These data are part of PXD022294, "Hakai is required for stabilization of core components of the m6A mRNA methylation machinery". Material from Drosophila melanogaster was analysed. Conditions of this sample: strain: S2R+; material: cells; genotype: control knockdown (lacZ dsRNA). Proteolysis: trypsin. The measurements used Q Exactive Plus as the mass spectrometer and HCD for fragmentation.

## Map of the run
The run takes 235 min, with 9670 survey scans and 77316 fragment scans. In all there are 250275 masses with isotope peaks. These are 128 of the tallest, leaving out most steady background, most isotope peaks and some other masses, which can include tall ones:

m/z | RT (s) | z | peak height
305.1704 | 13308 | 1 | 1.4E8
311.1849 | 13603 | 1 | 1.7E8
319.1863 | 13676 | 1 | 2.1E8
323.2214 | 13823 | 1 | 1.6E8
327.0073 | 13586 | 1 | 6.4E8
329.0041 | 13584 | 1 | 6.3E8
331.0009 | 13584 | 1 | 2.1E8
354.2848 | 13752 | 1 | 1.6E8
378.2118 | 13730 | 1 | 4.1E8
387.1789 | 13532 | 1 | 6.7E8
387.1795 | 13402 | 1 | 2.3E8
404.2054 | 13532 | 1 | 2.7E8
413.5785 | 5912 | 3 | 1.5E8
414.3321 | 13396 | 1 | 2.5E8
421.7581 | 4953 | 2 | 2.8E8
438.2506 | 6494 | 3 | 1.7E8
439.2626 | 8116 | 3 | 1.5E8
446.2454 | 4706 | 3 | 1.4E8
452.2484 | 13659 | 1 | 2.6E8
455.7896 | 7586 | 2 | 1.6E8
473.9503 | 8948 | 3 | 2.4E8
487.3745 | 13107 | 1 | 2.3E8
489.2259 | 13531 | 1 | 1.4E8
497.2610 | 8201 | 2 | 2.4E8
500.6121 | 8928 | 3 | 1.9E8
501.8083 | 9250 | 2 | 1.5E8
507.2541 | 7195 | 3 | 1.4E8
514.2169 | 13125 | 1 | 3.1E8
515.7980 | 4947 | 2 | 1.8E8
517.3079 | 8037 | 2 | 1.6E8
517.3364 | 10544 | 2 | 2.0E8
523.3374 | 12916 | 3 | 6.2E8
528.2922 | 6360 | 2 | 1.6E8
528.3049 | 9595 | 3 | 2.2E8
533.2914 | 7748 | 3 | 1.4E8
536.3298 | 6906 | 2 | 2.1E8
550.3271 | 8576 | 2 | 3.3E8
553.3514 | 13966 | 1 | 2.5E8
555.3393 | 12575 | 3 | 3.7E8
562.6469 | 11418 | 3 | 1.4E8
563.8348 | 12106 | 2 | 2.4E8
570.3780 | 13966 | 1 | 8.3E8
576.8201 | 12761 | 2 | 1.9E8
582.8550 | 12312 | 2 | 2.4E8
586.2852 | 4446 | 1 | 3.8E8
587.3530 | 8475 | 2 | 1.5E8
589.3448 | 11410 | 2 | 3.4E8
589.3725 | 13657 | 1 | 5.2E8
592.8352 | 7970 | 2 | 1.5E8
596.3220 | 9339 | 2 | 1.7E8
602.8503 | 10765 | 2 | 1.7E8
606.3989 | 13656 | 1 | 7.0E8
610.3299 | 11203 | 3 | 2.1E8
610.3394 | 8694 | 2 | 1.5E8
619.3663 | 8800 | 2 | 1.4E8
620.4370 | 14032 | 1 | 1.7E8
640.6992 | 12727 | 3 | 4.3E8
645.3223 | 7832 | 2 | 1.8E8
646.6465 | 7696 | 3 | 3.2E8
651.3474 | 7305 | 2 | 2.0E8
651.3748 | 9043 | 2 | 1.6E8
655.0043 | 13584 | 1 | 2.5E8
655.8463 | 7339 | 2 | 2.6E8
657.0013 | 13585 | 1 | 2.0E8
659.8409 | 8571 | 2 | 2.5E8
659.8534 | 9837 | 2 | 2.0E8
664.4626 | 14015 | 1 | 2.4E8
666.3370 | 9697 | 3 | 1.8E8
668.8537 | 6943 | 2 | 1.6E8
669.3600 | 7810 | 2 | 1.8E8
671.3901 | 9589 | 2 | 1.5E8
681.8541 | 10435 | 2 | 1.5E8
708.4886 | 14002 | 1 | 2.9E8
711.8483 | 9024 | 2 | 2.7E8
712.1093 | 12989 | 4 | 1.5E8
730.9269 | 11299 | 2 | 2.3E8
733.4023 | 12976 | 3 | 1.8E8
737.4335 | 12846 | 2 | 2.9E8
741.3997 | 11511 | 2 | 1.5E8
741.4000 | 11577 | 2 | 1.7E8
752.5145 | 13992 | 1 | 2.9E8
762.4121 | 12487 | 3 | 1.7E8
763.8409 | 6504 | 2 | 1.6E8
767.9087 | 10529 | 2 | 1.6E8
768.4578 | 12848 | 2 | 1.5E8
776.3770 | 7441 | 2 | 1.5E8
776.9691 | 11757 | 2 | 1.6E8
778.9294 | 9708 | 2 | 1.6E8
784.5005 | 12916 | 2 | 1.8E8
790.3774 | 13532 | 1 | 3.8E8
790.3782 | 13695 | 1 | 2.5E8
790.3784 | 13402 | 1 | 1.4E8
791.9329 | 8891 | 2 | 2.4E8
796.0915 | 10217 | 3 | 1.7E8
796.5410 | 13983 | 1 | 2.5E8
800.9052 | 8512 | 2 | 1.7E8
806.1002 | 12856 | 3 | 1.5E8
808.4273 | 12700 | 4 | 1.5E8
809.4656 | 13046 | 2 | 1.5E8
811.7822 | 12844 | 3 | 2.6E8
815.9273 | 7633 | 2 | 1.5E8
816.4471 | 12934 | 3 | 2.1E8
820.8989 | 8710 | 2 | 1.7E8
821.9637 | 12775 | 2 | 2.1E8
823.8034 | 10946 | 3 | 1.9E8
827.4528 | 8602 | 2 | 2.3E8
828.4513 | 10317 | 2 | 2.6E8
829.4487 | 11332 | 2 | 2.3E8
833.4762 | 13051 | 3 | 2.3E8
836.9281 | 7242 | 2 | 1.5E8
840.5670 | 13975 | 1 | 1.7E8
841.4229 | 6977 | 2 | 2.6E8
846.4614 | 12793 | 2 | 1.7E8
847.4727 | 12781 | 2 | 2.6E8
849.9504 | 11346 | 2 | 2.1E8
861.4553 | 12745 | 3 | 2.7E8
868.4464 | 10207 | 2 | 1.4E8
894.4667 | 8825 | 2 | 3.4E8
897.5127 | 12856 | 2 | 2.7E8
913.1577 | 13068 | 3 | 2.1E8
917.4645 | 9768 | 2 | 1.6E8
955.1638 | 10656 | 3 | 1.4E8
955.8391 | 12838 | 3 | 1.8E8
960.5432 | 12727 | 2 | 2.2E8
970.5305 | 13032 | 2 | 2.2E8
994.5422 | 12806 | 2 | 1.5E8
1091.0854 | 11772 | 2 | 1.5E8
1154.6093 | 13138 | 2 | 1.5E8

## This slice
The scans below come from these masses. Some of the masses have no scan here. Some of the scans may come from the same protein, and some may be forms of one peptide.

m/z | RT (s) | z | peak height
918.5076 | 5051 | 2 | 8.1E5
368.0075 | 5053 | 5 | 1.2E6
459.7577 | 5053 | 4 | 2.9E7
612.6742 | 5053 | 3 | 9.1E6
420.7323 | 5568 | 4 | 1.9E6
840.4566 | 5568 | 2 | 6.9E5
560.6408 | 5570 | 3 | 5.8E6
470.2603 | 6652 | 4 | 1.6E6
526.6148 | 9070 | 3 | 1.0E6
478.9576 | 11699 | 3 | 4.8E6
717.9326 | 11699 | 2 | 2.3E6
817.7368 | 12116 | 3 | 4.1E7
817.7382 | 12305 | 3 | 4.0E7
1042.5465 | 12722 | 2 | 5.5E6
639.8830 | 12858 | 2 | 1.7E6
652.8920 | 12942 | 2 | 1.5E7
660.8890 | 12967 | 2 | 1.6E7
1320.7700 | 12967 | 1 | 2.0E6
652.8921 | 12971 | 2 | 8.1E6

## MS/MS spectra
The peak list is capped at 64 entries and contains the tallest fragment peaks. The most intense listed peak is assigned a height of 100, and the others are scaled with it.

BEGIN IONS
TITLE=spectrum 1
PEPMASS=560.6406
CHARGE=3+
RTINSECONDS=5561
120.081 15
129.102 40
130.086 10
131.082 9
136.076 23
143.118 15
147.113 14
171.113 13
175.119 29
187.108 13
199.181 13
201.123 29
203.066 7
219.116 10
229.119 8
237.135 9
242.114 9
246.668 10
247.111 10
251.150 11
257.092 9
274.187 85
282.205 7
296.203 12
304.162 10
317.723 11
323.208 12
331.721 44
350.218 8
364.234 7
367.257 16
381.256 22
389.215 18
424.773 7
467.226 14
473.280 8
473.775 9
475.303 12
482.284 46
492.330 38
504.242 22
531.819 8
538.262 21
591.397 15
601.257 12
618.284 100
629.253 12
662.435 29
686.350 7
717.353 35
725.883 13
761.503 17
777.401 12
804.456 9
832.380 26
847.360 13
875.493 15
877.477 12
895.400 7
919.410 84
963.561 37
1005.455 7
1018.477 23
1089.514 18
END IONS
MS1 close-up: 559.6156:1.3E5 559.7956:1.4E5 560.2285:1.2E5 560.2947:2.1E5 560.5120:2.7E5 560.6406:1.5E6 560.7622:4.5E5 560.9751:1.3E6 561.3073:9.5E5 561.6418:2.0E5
Fragment matches:
y1 +R: 175.119
y2 +V: 274.187
y3 +D: 389.215
y4 +D: 504.242
y5 +N: 618.284
y6 +V: 717.353
y7 +D: 832.380
y8 +S: 919.410
y9 +V: 1018.477
y10 +A: 1089.514
b4: 492.330
b4(2+): 246.668
b5 +V: 591.397
b5(2+): 296.203
b6 +A: 662.435
b6(2+): 331.721
b7 +V: 761.503
b7(2+): 381.256
b8(2+) +S: 424.773
b9 +D: 963.561
b9(2+): 482.284
b10(2+) +V: 531.819
y5-NH3: 601.257
b4-NH3: 475.303
b6-NH3(2+): 323.208
b9-H2O(2+): 473.280
b9-NH3(2+): 473.775
internal VA-CO: 143.118
internal VA: 171.113
internal VS: 187.108
internal SD: 203.066
internal HV: 237.135
internal LH: 251.150
internal LHV: 350.218
internal LLH: 364.234
Putative peptide: KLLHVAVSDVNDDVR (confidence 0.99)
From: 26S proteasome non-ATPase regulatory subunit 1 (Rpn2, Q9V3P6)

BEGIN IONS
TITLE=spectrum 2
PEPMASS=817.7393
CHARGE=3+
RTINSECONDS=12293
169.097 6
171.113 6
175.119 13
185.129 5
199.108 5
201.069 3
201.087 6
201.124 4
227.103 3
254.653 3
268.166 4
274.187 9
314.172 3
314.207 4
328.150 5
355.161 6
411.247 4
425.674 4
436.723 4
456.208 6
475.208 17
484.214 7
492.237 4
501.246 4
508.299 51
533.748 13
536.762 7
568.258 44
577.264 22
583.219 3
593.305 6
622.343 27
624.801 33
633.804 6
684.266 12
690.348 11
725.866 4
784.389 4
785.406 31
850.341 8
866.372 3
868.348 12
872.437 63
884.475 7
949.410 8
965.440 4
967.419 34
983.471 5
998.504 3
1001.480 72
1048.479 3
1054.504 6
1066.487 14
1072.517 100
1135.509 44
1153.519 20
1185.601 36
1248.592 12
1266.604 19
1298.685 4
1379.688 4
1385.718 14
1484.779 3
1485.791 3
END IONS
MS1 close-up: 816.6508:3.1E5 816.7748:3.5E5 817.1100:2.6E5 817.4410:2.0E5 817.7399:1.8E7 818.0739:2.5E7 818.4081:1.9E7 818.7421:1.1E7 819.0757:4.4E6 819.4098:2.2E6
Fragment matches:
y1 +R: 175.119
y2 +V: 274.187
y3 +H: 411.247
y4 +P: 508.299
y4(2+): 254.653
y5 +N: 622.343
y6 +Y: 785.406
y7 +S: 872.437
y7(2+): 436.723
y8 +E: 1001.480
y8(2+): 501.246
y9 +A: 1072.517
y9(2+): 536.762
y10 +L: 1185.601
y10(2+): 593.305
y11 +L: 1298.685
y12 +S: 1385.718
y13 +V: 1484.779
y16(2+) +PSV: 884.475
y17(2+) +C(nem): 998.504
b3 +SPE(me): 328.150
b4 +Q: 456.208
b5 +C(nem): 684.266
b7 +PS: 868.348
b8 +V: 967.419
b9 +V: 1066.487
b10 +S: 1153.519
b11 +L: 1266.604
b12 +L: 1379.688
y8-H2O: 983.471
y8-H2O(2+): 492.237
y9-H2O: 1054.504
b7-H2O: 850.341
b8-H2O: 949.410
b9-H2O: 1048.479
b10-H2O: 1135.509
b11-H2O: 1248.592
internal LA: 185.129
internal AE: 201.087
internal SL: 201.124
internal LAE: 314.172
internal SLL: 314.207
y13+i: 1485.791
Putative peptide: SPE(me)QC(nem)PSVVSLLAESYNPHVR (confidence 0.35) / PSE(me)QC(nem)PSVVSLLAESYNPHVR (confidence 0.20) / something unlisted (confidence 0.45)
Two adjacent residues could be the other way round.
From: 26S proteasome non-ATPase regulatory subunit 1 (Rpn2, Q9V3P6), if the peptide is right

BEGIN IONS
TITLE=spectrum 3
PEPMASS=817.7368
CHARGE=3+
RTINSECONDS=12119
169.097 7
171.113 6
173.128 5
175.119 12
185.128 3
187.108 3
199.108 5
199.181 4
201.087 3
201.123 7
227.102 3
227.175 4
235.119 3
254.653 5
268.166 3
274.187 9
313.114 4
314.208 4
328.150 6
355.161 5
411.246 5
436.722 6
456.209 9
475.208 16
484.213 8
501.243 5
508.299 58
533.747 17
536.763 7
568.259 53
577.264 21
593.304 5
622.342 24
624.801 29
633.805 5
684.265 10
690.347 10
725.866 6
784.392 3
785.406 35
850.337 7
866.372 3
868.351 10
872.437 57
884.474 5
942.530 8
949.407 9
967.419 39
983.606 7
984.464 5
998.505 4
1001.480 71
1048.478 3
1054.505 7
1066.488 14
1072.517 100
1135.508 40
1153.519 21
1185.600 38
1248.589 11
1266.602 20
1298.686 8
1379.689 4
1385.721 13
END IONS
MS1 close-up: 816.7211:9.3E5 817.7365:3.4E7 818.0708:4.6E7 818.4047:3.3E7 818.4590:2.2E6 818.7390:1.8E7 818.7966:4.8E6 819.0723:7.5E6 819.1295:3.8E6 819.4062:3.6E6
Fragment matches:
y1 +R: 175.119
y2 +V: 274.187
y3 +H: 411.246
y4 +P: 508.299
y4(2+): 254.653
y5 +N: 622.342
y6 +Y: 785.406
y7 +S: 872.437
y7(2+): 436.722
y8 +E: 1001.480
y8(2+): 501.243
y9 +A: 1072.517
y9(2+): 536.763
y10 +L: 1185.600
y10(2+): 593.304
y11 +L: 1298.686
y12 +S: 1385.721
y16(2+): 884.474
y17(2+) +C(nem): 998.505
b3 +PSE(me): 328.150
b4 +Q: 456.209
b5 +C(nem): 684.265
b7 +PS: 868.351
b8 +V: 967.419
b9 +V: 1066.488
b10 +S: 1153.519
b11 +L: 1266.602
b12 +L: 1379.689
y9-H2O: 1054.505
b7-H2O: 850.337
b8-H2O: 949.407
b9-H2O: 1048.478
b10-H2O: 1135.508
b11-H2O: 1248.589
internal SV-H2O: 169.097
internal SL-CO: 173.128
internal LA: 185.128
internal SV: 187.108
internal LL-CO: 199.181
internal AE: 201.087
internal SL: 201.123
internal LL: 227.175
internal PH: 235.119
internal SLL: 314.208
Putative peptide: PSE(me)QC(nem)PSVVSLLAESYNPHVR (confidence 0.30) / SPE(me)QC(nem)PSVVSLLAESYNPHVR (confidence 0.25) / something unlisted (confidence 0.45)
Two adjacent residues could be the other way round.

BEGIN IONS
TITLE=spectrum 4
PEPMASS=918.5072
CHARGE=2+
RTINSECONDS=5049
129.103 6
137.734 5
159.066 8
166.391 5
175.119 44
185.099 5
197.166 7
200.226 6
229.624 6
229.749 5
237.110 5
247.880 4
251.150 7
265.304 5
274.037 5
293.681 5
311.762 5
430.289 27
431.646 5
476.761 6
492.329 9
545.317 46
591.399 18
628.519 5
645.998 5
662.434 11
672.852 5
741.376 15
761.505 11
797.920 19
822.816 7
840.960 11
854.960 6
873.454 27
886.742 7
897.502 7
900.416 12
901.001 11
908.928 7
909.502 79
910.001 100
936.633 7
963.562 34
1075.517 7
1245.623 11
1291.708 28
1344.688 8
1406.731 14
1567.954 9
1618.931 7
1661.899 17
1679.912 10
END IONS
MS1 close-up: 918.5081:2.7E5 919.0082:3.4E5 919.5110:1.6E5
Relative to scan 1, the neutral mass is about 156.10 Da heavier. Shared peaks include that scan's b4, b5, b6, b7, b9 and y1. Moved by the same mass: scan 1's y2 to 430.289 (y3 here), y3 to 545.317 (y4 here), y6 to 873.454 (y7 here), y8 to 1075.517 (y9 here), y10 to 1245.623 (y11 here).
Fragment matches:
y1 +R: 175.119
y3 +VR: 430.289
y4 +D: 545.317
y7 +VND: 873.454
y9 +SD: 1075.517
y11 +AV: 1245.623
y12 +V: 1344.688
y12(2+): 672.852
y13(2+) +H: 741.376
y14(2+) +L: 797.920
b4: 492.329
b5 +V: 591.399
b6 +A: 662.434
b7 +V: 761.505
b9 +SD: 963.562
b12 +VND: 1291.708
b13 +D: 1406.731
b15 +VR: 1661.899
precursor-H2O(2+): 909.502
precursor-NH3(2+): 910.001
internal LH: 251.150
Putative peptide: KLLHVAVSDVNDDVRR (confidence 0.99)
From: 26S proteasome non-ATPase regulatory subunit 1 (Rpn2, Q9V3P6)

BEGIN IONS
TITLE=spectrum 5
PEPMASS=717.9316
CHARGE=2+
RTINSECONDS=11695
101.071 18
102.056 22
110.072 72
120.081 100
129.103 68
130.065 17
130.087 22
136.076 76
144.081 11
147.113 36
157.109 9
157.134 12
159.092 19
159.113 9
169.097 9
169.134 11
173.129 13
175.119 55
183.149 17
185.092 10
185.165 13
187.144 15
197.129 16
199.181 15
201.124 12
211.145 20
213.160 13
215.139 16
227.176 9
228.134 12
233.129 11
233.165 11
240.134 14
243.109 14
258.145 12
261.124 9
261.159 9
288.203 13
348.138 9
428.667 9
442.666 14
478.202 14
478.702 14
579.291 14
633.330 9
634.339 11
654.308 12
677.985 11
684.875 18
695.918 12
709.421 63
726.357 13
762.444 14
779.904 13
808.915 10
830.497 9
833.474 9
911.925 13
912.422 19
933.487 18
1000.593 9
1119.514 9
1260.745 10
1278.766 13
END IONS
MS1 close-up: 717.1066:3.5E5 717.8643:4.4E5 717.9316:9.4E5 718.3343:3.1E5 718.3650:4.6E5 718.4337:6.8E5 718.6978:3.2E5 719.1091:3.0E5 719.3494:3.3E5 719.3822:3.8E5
Fragment matches:
y1 +R: 175.119
y12: 1278.766
b10: 1000.593
b12 +LF: 1260.745
y1-H2O: 157.109
precursor-NH3(2+): 709.421
immonium F: 120.081
Putative peptide: RAAVTAIGFILFR (confidence 0.90)
From: 26S proteasome non-ATPase regulatory subunit 1 (Rpn2, Q9V3P6)

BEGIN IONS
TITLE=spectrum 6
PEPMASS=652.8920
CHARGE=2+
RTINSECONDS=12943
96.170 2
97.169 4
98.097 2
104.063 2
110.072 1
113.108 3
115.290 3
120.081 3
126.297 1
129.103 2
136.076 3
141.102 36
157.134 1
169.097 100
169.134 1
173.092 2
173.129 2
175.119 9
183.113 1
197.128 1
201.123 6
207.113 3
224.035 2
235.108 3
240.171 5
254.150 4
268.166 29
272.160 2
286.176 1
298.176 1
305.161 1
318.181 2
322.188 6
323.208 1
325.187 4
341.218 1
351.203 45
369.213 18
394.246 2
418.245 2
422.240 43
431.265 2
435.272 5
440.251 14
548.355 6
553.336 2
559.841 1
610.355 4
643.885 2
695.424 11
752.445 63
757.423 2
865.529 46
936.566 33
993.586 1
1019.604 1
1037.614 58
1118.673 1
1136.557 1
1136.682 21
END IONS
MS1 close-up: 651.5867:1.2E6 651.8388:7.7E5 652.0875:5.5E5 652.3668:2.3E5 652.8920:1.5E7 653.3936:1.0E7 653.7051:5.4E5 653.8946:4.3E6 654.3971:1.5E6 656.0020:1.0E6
Fragment matches:
y1 +R: 175.119
y2 +F: 322.188
y3 +L: 435.272
y4 +I: 548.355
y5 +F: 695.424
y6 +G: 752.445
y7 +I: 865.529
y8 +A: 936.566
y9 +T: 1037.614
y10 +V: 1136.682
b2 +(+26)-AA: 169.097
b3 +V: 268.166
b4 +T: 369.213
b5 +A: 440.251
b6 +I: 553.336
b7 +G: 610.355
b8 +F: 757.423
y2-NH3: 305.161
y3-NH3: 418.245
y9-H2O: 1019.604
y10-H2O: 1118.673
y10-H2O(2+): 559.841
b4-H2O: 351.203
b5-H2O: 422.240
a2: 141.102
a3: 240.171
a4: 341.218
precursor-H2O(2+): 643.885
internal TA: 173.092
internal VT-CO: 173.129
internal VT-H2O: 183.113
internal VT: 201.123
internal AVT-H2O: 254.150
internal AVT: 272.160
internal TAI: 286.176
internal IGF: 318.181
internal IGFI: 431.265
immonium F: 120.081
Putative peptide: (+26)-AAVTAIGFILFR (confidence 0.90)
From: 26S proteasome non-ATPase regulatory subunit 1 (Rpn2, Q9V3P6)

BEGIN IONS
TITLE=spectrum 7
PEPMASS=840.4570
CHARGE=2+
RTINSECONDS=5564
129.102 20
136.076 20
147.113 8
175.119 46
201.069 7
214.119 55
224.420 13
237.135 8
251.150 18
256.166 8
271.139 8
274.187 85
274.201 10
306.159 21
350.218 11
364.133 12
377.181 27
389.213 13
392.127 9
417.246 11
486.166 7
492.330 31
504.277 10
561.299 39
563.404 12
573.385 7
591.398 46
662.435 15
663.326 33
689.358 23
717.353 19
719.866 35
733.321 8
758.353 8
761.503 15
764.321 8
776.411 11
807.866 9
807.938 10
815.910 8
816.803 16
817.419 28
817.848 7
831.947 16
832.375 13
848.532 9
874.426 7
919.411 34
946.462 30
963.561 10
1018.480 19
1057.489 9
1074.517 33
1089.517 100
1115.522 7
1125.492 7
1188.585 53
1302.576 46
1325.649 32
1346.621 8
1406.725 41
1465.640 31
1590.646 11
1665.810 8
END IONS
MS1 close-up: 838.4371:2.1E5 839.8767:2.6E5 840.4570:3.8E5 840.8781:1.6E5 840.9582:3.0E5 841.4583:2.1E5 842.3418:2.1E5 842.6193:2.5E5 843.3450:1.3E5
Same neutral mass as scan 1, in a different charge state and at about the same time. Recurring here: scan 1's y1, y2, y3, y6, y7, y8, y9 and y10.
Fragment matches:
y1 +R: 175.119
y2 +V: 274.187
y3 +D: 389.213
y6 +VND: 717.353
y7 +D: 832.375
y8 +S: 919.411
y9 +V: 1018.480
y10 +A: 1089.517
y11 +V: 1188.585
y12 +H: 1325.649
y12(2+): 663.326
y13(2+) +L: 719.866
y14(2+) +L: 776.411
b4: 492.330
b5 +V: 591.398
b6 +A: 662.435
b7 +V: 761.503
b8 +S: 848.532
b9 +D: 963.561
b13: 1406.725
b5-H2O: 573.385
a5: 563.404
precursor-NH3(2+): 831.947
internal HV: 237.135
internal LH: 251.150
internal LHV: 350.218
Putative peptide: KLLHVAVSDVNDDVR (confidence 0.99)
From: 26S proteasome non-ATPase regulatory subunit 1 (Rpn2, Q9V3P6)
Likely interfering peptide: VNYC(nem)QEQQGSLER (2+), giving b2 214.119, b3 377.181, y3 417.246, y4 504.277, y5 561.299, y6 689.358, y7 817.419, y8 946.462, y9 1074.517, y10 1302.576, y11 1465.640

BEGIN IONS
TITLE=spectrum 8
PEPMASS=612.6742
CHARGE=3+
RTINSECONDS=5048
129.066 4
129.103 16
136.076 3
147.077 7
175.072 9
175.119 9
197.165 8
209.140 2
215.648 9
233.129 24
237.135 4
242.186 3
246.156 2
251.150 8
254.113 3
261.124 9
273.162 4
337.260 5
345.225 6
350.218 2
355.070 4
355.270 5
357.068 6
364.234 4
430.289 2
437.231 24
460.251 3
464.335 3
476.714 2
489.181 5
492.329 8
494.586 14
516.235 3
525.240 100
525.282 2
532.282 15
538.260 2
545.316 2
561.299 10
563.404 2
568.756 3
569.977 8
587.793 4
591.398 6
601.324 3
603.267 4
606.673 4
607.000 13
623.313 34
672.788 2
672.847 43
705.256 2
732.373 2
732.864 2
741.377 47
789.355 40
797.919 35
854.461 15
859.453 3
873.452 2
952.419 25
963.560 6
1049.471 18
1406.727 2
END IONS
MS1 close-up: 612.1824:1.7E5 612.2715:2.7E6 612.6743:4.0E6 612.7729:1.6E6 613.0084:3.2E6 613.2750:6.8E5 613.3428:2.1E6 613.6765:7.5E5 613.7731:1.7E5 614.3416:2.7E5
Same neutral mass as scan 4, at another charge and at about the same time. Recurring here: scan 4's b13, y1, y3, y4, y7, y12(2+), y13(2+) and y14(2+).
Fragment matches:
y1 +R: 175.119
y3 +VR: 430.289
y3(2+): 215.648
y4 +D: 545.316
y4(2+): 273.162
y7 +VND: 873.452
y7(2+): 437.231
y9(2+) +SD: 538.260
y10(2+) +V: 587.793
y11(2+) +A: 623.313
y12(2+) +V: 672.847
y13(2+) +H: 741.377
y13(3+): 494.586
y14(2+) +L: 797.919
y14(3+): 532.282
y15(2+) +L: 854.461
y15(3+): 569.977
b2 +KL: 242.186
b3 +L: 355.270
b4 +H: 492.329
b5 +V: 591.398
b9: 963.560
b13: 1406.727
y13-H2O(2+): 732.373
y13-NH3(2+): 732.864
b3-H2O: 337.260
a4: 464.335
a5: 563.404
precursor-H2O(3+): 606.673
precursor-NH3(3+): 607.000
internal HV-CO: 209.140
internal HV: 237.135
internal LH: 251.150
internal LHV: 350.218
internal LLH: 364.234
Putative peptide: KLLHVAVSDVNDDVRR (confidence 0.99)
From: 26S proteasome non-ATPase regulatory subunit 1 (Rpn2, Q9V3P6)
Likely interfering peptide: SSPYC(nem)TDVAR (2+), giving b2 175.072, y2 246.156, y3 345.225, y4 460.251, y5 561.299, y6 789.355, y7 952.419, y8 1049.471

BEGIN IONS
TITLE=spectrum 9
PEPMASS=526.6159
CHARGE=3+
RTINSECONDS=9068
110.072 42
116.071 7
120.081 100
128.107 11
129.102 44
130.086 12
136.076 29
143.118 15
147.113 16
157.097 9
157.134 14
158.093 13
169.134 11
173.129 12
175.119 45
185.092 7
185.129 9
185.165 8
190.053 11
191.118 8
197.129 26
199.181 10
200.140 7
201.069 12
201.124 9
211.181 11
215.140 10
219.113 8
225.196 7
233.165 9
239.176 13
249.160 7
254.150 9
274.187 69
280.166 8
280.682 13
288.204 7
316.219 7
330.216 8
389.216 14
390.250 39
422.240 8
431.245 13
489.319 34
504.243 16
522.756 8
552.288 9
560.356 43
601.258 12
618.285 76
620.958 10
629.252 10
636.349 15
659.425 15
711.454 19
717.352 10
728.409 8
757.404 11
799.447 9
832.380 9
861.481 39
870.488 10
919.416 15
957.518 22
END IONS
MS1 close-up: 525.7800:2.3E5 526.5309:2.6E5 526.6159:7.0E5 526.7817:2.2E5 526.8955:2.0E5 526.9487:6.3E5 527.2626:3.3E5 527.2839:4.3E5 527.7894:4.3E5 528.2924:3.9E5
Compared with scan 7, this peptide measures about 102.07 Da lighter. The peaks in common include that scan's y1, y2, y3, y6, y7 and y8. Shifted by that mass: that scan's b4 to 390.250 (b3 here), b5 to 489.319 (b4 here), b6 to 560.356 (b5 here), b7 to 659.425 (b6 here), b9 to 861.481 (b8 here).
Fragment matches:
y1 +R: 175.119
y2 +V: 274.187
y3 +D: 389.216
y4 +D: 504.243
y5 +N: 618.285
y6 +V: 717.352
y7 +D: 832.380
y8 +S: 919.416
b3 +(+26)-LLH: 390.250
b4 +V: 489.319
b5 +A: 560.356
b5(2+): 280.682
b6 +V: 659.425
b6(2+): 330.216
b8 +SD: 861.481
b8(2+): 431.245
y1-NH3: 158.093
y5-NH3: 601.258
b8-H2O(2+): 422.240
a2: 225.196
immonium H: 110.072
Putative peptide: (+26)-LLHVAVSDVNDDVR (confidence 0.85) / something unlisted (confidence 0.15)
From: 26S proteasome non-ATPase regulatory subunit 1 (Rpn2, Q9V3P6)

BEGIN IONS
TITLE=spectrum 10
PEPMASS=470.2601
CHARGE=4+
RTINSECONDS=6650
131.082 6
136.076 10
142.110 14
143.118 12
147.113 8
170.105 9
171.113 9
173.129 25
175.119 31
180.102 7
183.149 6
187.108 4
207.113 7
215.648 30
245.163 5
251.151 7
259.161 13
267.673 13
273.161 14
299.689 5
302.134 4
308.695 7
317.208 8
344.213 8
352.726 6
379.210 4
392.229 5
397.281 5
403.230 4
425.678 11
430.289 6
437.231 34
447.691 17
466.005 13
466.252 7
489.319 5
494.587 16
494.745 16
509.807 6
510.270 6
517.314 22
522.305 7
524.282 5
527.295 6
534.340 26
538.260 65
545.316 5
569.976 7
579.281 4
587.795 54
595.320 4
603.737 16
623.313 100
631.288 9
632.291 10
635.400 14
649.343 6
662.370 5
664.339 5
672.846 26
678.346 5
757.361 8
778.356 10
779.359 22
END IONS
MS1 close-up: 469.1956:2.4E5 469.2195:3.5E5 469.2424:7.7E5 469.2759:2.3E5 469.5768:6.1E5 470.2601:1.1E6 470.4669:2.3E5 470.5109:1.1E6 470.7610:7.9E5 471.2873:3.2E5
Relative to scan 8, the neutral mass is about 42.01 Da heavier. The peaks in common include scan 8's y4(2+), y7(2+), y9(2+), y10(2+), y11(2+), y12(2+), y13(3+) and y15(3+). Shifted by that mass: scan 8's b3 to 397.281, b4 to 534.340.
Fragment matches:
y1 +R: 175.119
y3 +VR: 430.289
y3(2+): 215.648
y4 +D: 545.316
y4(2+): 273.161
y7(2+) +VND: 437.231
y8(2+) +D: 494.745
y9(2+) +S: 538.260
y10(2+) +V: 587.795
y11(2+) +A: 623.313
y12(2+) +V: 672.846
y13(3+) +H: 494.587
y15(3+) +LL: 569.976
b1 +(ac)-K: 171.113
b3 +LL: 397.281
b4 +H: 534.340
b4(2+): 267.673
b5(2+) +V: 317.208
b6(2+) +A: 352.726
y6-NH3: 757.361
y10-NH3(2+): 579.281
y12-NH3(2+): 664.339
b4-NH3: 517.314
b4-NH3(2+): 259.161
b5-NH3(2+): 308.695
b6-NH3(2+): 344.213
a1: 143.118
precursor-NH3(4+): 466.005
internal VS: 187.108
internal LH: 251.151
internal VSD: 302.134
precursor-NH3(4+)+i: 466.252
Putative peptide: (ac)-KLLHVAVSDVNDDVRR (confidence 0.90)
From: 26S proteasome non-ATPase regulatory subunit 1 (Rpn2, Q9V3P6)

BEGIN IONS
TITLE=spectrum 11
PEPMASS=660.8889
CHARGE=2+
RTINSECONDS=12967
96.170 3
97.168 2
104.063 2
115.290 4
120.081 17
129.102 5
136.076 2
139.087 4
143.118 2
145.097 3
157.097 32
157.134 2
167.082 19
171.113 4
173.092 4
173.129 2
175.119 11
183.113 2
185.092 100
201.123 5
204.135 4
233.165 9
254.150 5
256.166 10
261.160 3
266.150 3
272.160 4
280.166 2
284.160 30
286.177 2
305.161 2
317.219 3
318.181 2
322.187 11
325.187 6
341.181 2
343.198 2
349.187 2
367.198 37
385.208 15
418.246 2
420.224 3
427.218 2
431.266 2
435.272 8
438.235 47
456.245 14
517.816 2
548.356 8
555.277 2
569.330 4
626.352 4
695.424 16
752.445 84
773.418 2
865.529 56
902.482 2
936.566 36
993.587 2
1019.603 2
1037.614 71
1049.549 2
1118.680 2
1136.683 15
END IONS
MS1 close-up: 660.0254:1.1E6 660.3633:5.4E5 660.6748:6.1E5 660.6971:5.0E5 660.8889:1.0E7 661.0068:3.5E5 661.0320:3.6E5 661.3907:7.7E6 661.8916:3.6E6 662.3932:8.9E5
Against scan 6, this peptide measures about 15.99 Da heavier. The peaks in common include scan 6's y3, y4, y5, y6, y7, y8, y9 and y10. Shifted by that mass: that scan's b2 to 185.092, b3 to 284.160, b4 to 385.208, b5 to 456.245, b6 to 569.330.
Fragment matches:
y1 +R: 175.119
y2 +F: 322.187
y3 +L: 435.272
y4 +I: 548.356
y5 +F: 695.424
y6 +G: 752.445
y7 +I: 865.529
y8 +A: 936.566
y9 +T: 1037.614
y10 +V: 1136.683
b2 +(ac)-AA: 185.092
b3 +V: 284.160
b4 +T: 385.208
b5 +A: 456.245
b6 +I: 569.330
b7 +G: 626.352
b8 +F: 773.418
y2-NH3: 305.161
y3-NH3: 418.246
y9-H2O: 1019.603
y10-H2O: 1118.680
b2-H2O: 167.082
b3-H2O: 266.150
b4-H2O: 367.198
b5-H2O: 438.235
a2: 157.097
a3: 256.166
internal AV-CO: 143.118
internal TA-CO: 145.097
internal AV: 171.113
internal TA: 173.092
internal VT-CO: 173.129
internal VT-H2O: 183.113
internal VT: 201.123
internal FI-CO: 233.165
internal AVT-H2O: 254.150
internal FI: 261.160
internal AVT: 272.160
internal TAI: 286.177
internal IGF: 318.181
internal AVTA: 343.198
internal IGFI: 431.266
immonium F: 120.081
Putative peptide: (ac)-AAVTAIGFILFR (confidence 0.85) / something unlisted (confidence 0.15)
From: 26S proteasome non-ATPase regulatory subunit 1 (Rpn2, Q9V3P6)

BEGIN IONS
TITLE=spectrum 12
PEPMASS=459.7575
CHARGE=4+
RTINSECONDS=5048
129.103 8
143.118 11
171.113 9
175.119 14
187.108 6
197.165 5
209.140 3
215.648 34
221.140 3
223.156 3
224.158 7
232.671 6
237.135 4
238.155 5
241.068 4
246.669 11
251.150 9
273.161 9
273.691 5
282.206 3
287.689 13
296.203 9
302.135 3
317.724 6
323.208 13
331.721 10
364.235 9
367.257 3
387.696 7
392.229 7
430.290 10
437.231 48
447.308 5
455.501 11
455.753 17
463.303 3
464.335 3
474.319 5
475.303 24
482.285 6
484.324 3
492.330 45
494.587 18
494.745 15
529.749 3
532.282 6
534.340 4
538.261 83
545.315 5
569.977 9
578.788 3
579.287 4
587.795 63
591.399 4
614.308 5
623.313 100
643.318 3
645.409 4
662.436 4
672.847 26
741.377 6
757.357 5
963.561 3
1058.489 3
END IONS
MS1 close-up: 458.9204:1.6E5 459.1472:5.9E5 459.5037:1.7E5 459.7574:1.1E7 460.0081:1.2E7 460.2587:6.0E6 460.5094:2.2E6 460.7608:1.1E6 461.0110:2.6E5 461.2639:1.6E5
The same neutral mass as scan 8, at another charge and at about the same time. Shared peaks include that scan's y9(2+), y10(2+), y11(2+), y12(2+), y13(2+), y13(3+), y14(3+) and y15(3+).
Fragment matches:
y1 +R: 175.119
y3 +VR: 430.290
y3(2+): 215.648
y4 +D: 545.315
y4(2+): 273.161
y6(2+) +ND: 387.696
y7(2+) +V: 437.231
y8(2+) +D: 494.745
y9(2+) +S: 538.261
y10(2+) +V: 587.795
y11(2+) +A: 623.313
y12(2+) +V: 672.847
y13(2+) +H: 741.377
y13(3+): 494.587
y14(3+) +L: 532.282
y15(3+) +L: 569.977
b4: 492.330
b4(2+): 246.669
b5 +V: 591.399
b5(2+): 296.203
b6 +A: 662.436
b6(2+): 331.721
b9 +VSD: 963.561
b9(2+): 482.285
y5-NH3: 643.318
y6-NH3: 757.357
y9-NH3: 1058.489
y9-NH3(2+): 529.749
y10-H2O(2+): 578.788
y10-NH3(2+): 579.287
y11-H2O(2+): 614.308
b4-H2O: 474.319
b4-NH3: 475.303
b4-NH3(2+): 238.155
b5-NH3(2+): 287.689
b6-NH3: 645.409
b6-NH3(2+): 323.208
a4: 464.335
precursor-NH3(4+): 455.501
internal VA-CO: 143.118
internal VA: 171.113
internal VS: 187.108
internal HV-CO: 209.140
internal LH-CO: 223.156
internal HV: 237.135
internal LH: 251.150
internal VSD: 302.135
internal LLH: 364.235
internal LLHV: 463.303
precursor-NH3(4+)+i: 455.753
Putative peptide: KLLHVAVSDVNDDVRR (confidence 0.99)
From: 26S proteasome non-ATPase regulatory subunit 1 (Rpn2, Q9V3P6)

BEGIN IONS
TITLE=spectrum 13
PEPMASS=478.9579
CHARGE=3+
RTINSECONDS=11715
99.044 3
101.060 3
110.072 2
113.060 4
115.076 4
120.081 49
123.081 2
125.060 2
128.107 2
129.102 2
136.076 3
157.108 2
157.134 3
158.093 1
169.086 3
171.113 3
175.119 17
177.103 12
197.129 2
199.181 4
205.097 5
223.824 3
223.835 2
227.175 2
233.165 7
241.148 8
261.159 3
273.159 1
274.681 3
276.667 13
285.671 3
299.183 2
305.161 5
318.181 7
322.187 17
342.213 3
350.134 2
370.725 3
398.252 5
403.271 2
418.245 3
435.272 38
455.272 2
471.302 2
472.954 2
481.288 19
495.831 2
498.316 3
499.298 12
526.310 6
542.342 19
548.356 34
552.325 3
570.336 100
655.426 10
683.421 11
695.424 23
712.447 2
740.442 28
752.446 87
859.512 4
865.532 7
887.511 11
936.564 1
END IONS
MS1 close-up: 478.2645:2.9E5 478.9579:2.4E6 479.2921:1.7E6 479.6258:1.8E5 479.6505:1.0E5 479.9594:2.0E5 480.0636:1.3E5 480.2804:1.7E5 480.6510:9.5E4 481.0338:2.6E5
Compared with scan 11, this peptide measures about 114.09 Da heavier. Recurring here: scan 11's y1, y2, y3, y4, y5, y6, y7 and y8. Shifted by that mass: scan 11's b2 to 299.183 (b3 here), b3 to 398.252 (b4 here), b4 to 499.298 (b5 here), b5 to 570.336 (b6 here), b6 to 683.421 (b7 here).
Fragment matches:
y1 +R: 175.119
y2 +F: 322.187
y3 +L: 435.272
y4 +I: 548.356
y4(2+): 274.681
y5 +F: 695.424
y6 +G: 752.446
y7 +I: 865.532
y8 +A: 936.564
b3 +RAA: 299.183
b4 +V: 398.252
b5 +T: 499.298
b6 +A: 570.336
b6(2+): 285.671
b7 +I: 683.421
b7(2+): 342.213
b8 +G: 740.442
b8(2+): 370.725
b9 +F: 887.511
y1-H2O: 157.108
y1-NH3: 158.093
y2-NH3: 305.161
y3-NH3: 418.245
b5-H2O: 481.288
b5-H2O(2+): 241.148
b6-H2O: 552.325
b6-H2O(2+): 276.667
a5: 471.302
a6: 542.342
a7: 655.426
a8: 712.447
a9: 859.512
precursor-H2O(3+): 472.954
internal AV: 171.113
internal GF-CO: 177.103
internal IL-CO: 199.181
internal GF: 205.097
internal IL: 227.175
internal FI-CO: 233.165
internal FI: 261.159
internal IGF: 318.181
immonium F: 120.081
Putative peptide: RAAVTAIGFILFR (confidence 0.99)
From: 26S proteasome non-ATPase regulatory subunit 1 (Rpn2, Q9V3P6)

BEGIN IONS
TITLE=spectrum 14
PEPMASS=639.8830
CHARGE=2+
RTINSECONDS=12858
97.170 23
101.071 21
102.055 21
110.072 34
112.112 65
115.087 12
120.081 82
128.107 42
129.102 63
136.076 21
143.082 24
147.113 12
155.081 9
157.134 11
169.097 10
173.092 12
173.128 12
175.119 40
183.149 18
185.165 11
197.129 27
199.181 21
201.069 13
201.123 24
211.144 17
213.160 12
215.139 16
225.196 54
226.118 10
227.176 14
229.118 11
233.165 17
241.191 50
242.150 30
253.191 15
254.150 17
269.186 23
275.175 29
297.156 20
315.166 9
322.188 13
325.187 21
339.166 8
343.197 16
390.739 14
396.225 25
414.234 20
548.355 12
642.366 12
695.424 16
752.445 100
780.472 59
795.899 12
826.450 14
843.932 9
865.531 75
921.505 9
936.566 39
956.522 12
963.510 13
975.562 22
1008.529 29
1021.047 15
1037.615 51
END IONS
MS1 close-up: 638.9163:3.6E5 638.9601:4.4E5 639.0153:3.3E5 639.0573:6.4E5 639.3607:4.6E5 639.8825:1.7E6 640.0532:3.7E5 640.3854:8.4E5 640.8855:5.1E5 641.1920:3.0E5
Relative to scan 6, this peptide measures about 26.02 Da lighter. The peaks in common include that scan's y1, y2, y4, y5, y6, y7, y8 and y9. Shifted by that mass: that scan's b2 to 143.082, b3 to 242.150, b4 to 343.197, b5 to 414.234.
Fragment matches:
y1 +R: 175.119
y2 +F: 322.188
y4 +IL: 548.355
y5 +F: 695.424
y6 +G: 752.445
y7 +I: 865.531
y8 +A: 936.566
y9 +T: 1037.615
b2 +AA: 143.082
b3 +V: 242.150
b4 +T: 343.197
b5 +A: 414.234
b4-H2O: 325.187
b5-H2O: 396.225
a2: 115.087
immonium F: 120.081
Putative peptide: AAVTAIGFILFR (confidence 0.99)
From: 26S proteasome non-ATPase regulatory subunit 1 (Rpn2, Q9V3P6)

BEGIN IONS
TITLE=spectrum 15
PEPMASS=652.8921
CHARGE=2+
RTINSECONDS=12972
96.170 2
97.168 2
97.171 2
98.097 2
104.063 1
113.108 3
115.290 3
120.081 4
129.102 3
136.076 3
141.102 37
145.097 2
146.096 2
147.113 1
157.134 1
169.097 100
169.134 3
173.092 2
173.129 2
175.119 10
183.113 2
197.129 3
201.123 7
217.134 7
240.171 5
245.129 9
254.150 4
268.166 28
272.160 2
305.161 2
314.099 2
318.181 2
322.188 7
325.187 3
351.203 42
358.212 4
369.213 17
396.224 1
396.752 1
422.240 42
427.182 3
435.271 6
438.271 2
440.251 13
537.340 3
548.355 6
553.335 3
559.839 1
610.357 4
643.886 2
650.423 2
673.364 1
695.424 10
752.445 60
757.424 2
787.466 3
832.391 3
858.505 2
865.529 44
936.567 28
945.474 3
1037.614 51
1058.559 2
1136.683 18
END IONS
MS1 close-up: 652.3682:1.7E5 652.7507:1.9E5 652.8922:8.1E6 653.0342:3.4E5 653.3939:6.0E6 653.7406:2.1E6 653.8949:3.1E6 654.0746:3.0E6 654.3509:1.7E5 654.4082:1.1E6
Same precursor as scan 6 and at about the same time. The peaks in common include scan 6's y3, y4, y5, y6, y7, y8, y9 and y10.
Fragment matches:
y1 +R: 175.119
y2 +F: 322.188
y3 +L: 435.271
y4 +I: 548.355
y5 +F: 695.424
y6 +G: 752.445
y7 +I: 865.529
y8 +A: 936.567
y9 +T: 1037.614
y10 +V: 1136.683
b2 +(+26)-AA: 169.097
b3 +V: 268.166
b4 +T: 369.213
b5 +A: 440.251
b6 +I: 553.335
b7 +G: 610.357
b8 +F: 757.424
y2-NH3: 305.161
y10-H2O(2+): 559.839
b4-H2O: 351.203
b5-H2O: 422.240
a2: 141.102
a3: 240.171
precursor-H2O(2+): 643.886
internal TA-CO: 145.097
internal TA: 173.092
internal VT-CO: 173.129
internal VT-H2O: 183.113
internal VT: 201.123
internal AVT-H2O: 254.150
internal AVT: 272.160
internal IGF: 318.181
immonium F: 120.081
Putative peptide: (+26)-AAVTAIGFILFR (confidence 0.90)
From: 26S proteasome non-ATPase regulatory subunit 1 (Rpn2, Q9V3P6)

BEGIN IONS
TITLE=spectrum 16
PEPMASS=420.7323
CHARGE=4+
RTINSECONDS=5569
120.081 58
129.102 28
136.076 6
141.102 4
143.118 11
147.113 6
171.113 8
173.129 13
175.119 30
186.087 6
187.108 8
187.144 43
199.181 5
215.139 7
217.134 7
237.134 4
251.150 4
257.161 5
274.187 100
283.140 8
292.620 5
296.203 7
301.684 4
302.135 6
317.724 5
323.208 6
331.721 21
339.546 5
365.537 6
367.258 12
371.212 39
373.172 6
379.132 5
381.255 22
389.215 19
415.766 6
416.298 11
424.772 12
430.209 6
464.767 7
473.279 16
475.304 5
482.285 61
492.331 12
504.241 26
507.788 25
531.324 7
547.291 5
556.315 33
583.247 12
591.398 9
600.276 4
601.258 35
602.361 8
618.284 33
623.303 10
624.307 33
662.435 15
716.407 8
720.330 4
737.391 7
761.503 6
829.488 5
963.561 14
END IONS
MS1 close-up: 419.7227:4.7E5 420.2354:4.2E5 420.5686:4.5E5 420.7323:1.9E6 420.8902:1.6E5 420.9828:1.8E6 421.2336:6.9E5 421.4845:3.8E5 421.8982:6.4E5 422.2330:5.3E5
Same neutral mass as scan 1, in a different charge state and at about the same time. Recurring here: scan 1's b8(2+), b9, b9(2+), y1, y2, y3, y4 and y5.
Fragment matches:
y1 +R: 175.119
y2 +V: 274.187
y3 +D: 389.215
y4 +D: 504.241
y5 +N: 618.284
b4: 492.331
b5 +V: 591.398
b5(2+): 296.203
b6 +A: 662.435
b6(2+): 331.721
b7 +V: 761.503
b7(2+): 381.255
b8(2+) +S: 424.772
b9 +D: 963.561
b9(2+): 482.285
y2-NH3: 257.161
y5-H2O: 600.276
y5-NH3: 601.258
b4-NH3: 475.304
b6-NH3(2+): 323.208
b8-H2O(2+): 415.766
b9-H2O(2+): 473.279
internal VA-CO: 143.118
internal VA: 171.113
internal VS: 187.108
internal HV: 237.134
internal LH: 251.150
internal VSD: 302.135
internal AVSD: 373.172
Putative peptide: KLLHVAVSDVNDDVR (confidence 0.99)
From: 26S proteasome non-ATPase regulatory subunit 1 (Rpn2, Q9V3P6)

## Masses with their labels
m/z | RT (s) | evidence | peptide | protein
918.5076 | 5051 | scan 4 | KLLHVAVSDVNDDVRR | Rpn2
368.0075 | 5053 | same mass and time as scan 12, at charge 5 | KLLHVAVSDVNDDVRR | Rpn2
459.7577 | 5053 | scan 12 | KLLHVAVSDVNDDVRR | Rpn2
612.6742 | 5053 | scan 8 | KLLHVAVSDVNDDVRR | Rpn2
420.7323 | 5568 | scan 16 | KLLHVAVSDVNDDVR | Rpn2
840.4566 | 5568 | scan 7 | KLLHVAVSDVNDDVR | Rpn2
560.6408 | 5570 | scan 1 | KLLHVAVSDVNDDVR | Rpn2
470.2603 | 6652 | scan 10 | (ac)-KLLHVAVSDVNDDVRR | Rpn2
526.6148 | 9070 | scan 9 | (+26)-LLHVAVSDVNDDVR | Rpn2
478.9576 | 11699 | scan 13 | RAAVTAIGFILFR | Rpn2
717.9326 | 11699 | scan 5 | RAAVTAIGFILFR | Rpn2
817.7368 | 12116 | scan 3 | PSE(me)QC(nem)PSVVSLLAESYNPHVR (only a guess) | -
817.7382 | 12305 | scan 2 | SPE(me)QC(nem)PSVVSLLAESYNPHVR (only a guess) | Rpn2, if the peptide is right
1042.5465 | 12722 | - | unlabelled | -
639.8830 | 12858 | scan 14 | AAVTAIGFILFR | Rpn2
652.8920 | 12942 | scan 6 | (+26)-AAVTAIGFILFR | Rpn2
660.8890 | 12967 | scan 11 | (ac)-AAVTAIGFILFR | Rpn2
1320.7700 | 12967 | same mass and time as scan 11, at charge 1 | (ac)-AAVTAIGFILFR | Rpn2
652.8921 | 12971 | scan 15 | (+26)-AAVTAIGFILFR | Rpn2

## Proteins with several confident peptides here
- Scans 1, 4, 5, 6, 7, 8, 9, 10, 11, 12, 13, 14, 15 and 16: 5 peptides of 26S proteasome non-ATPase regulatory subunit 1 (Rpn2, Q9V3P6). These scans cover residues 616-643 of its 1020 residues. Scan 2 may belong here too.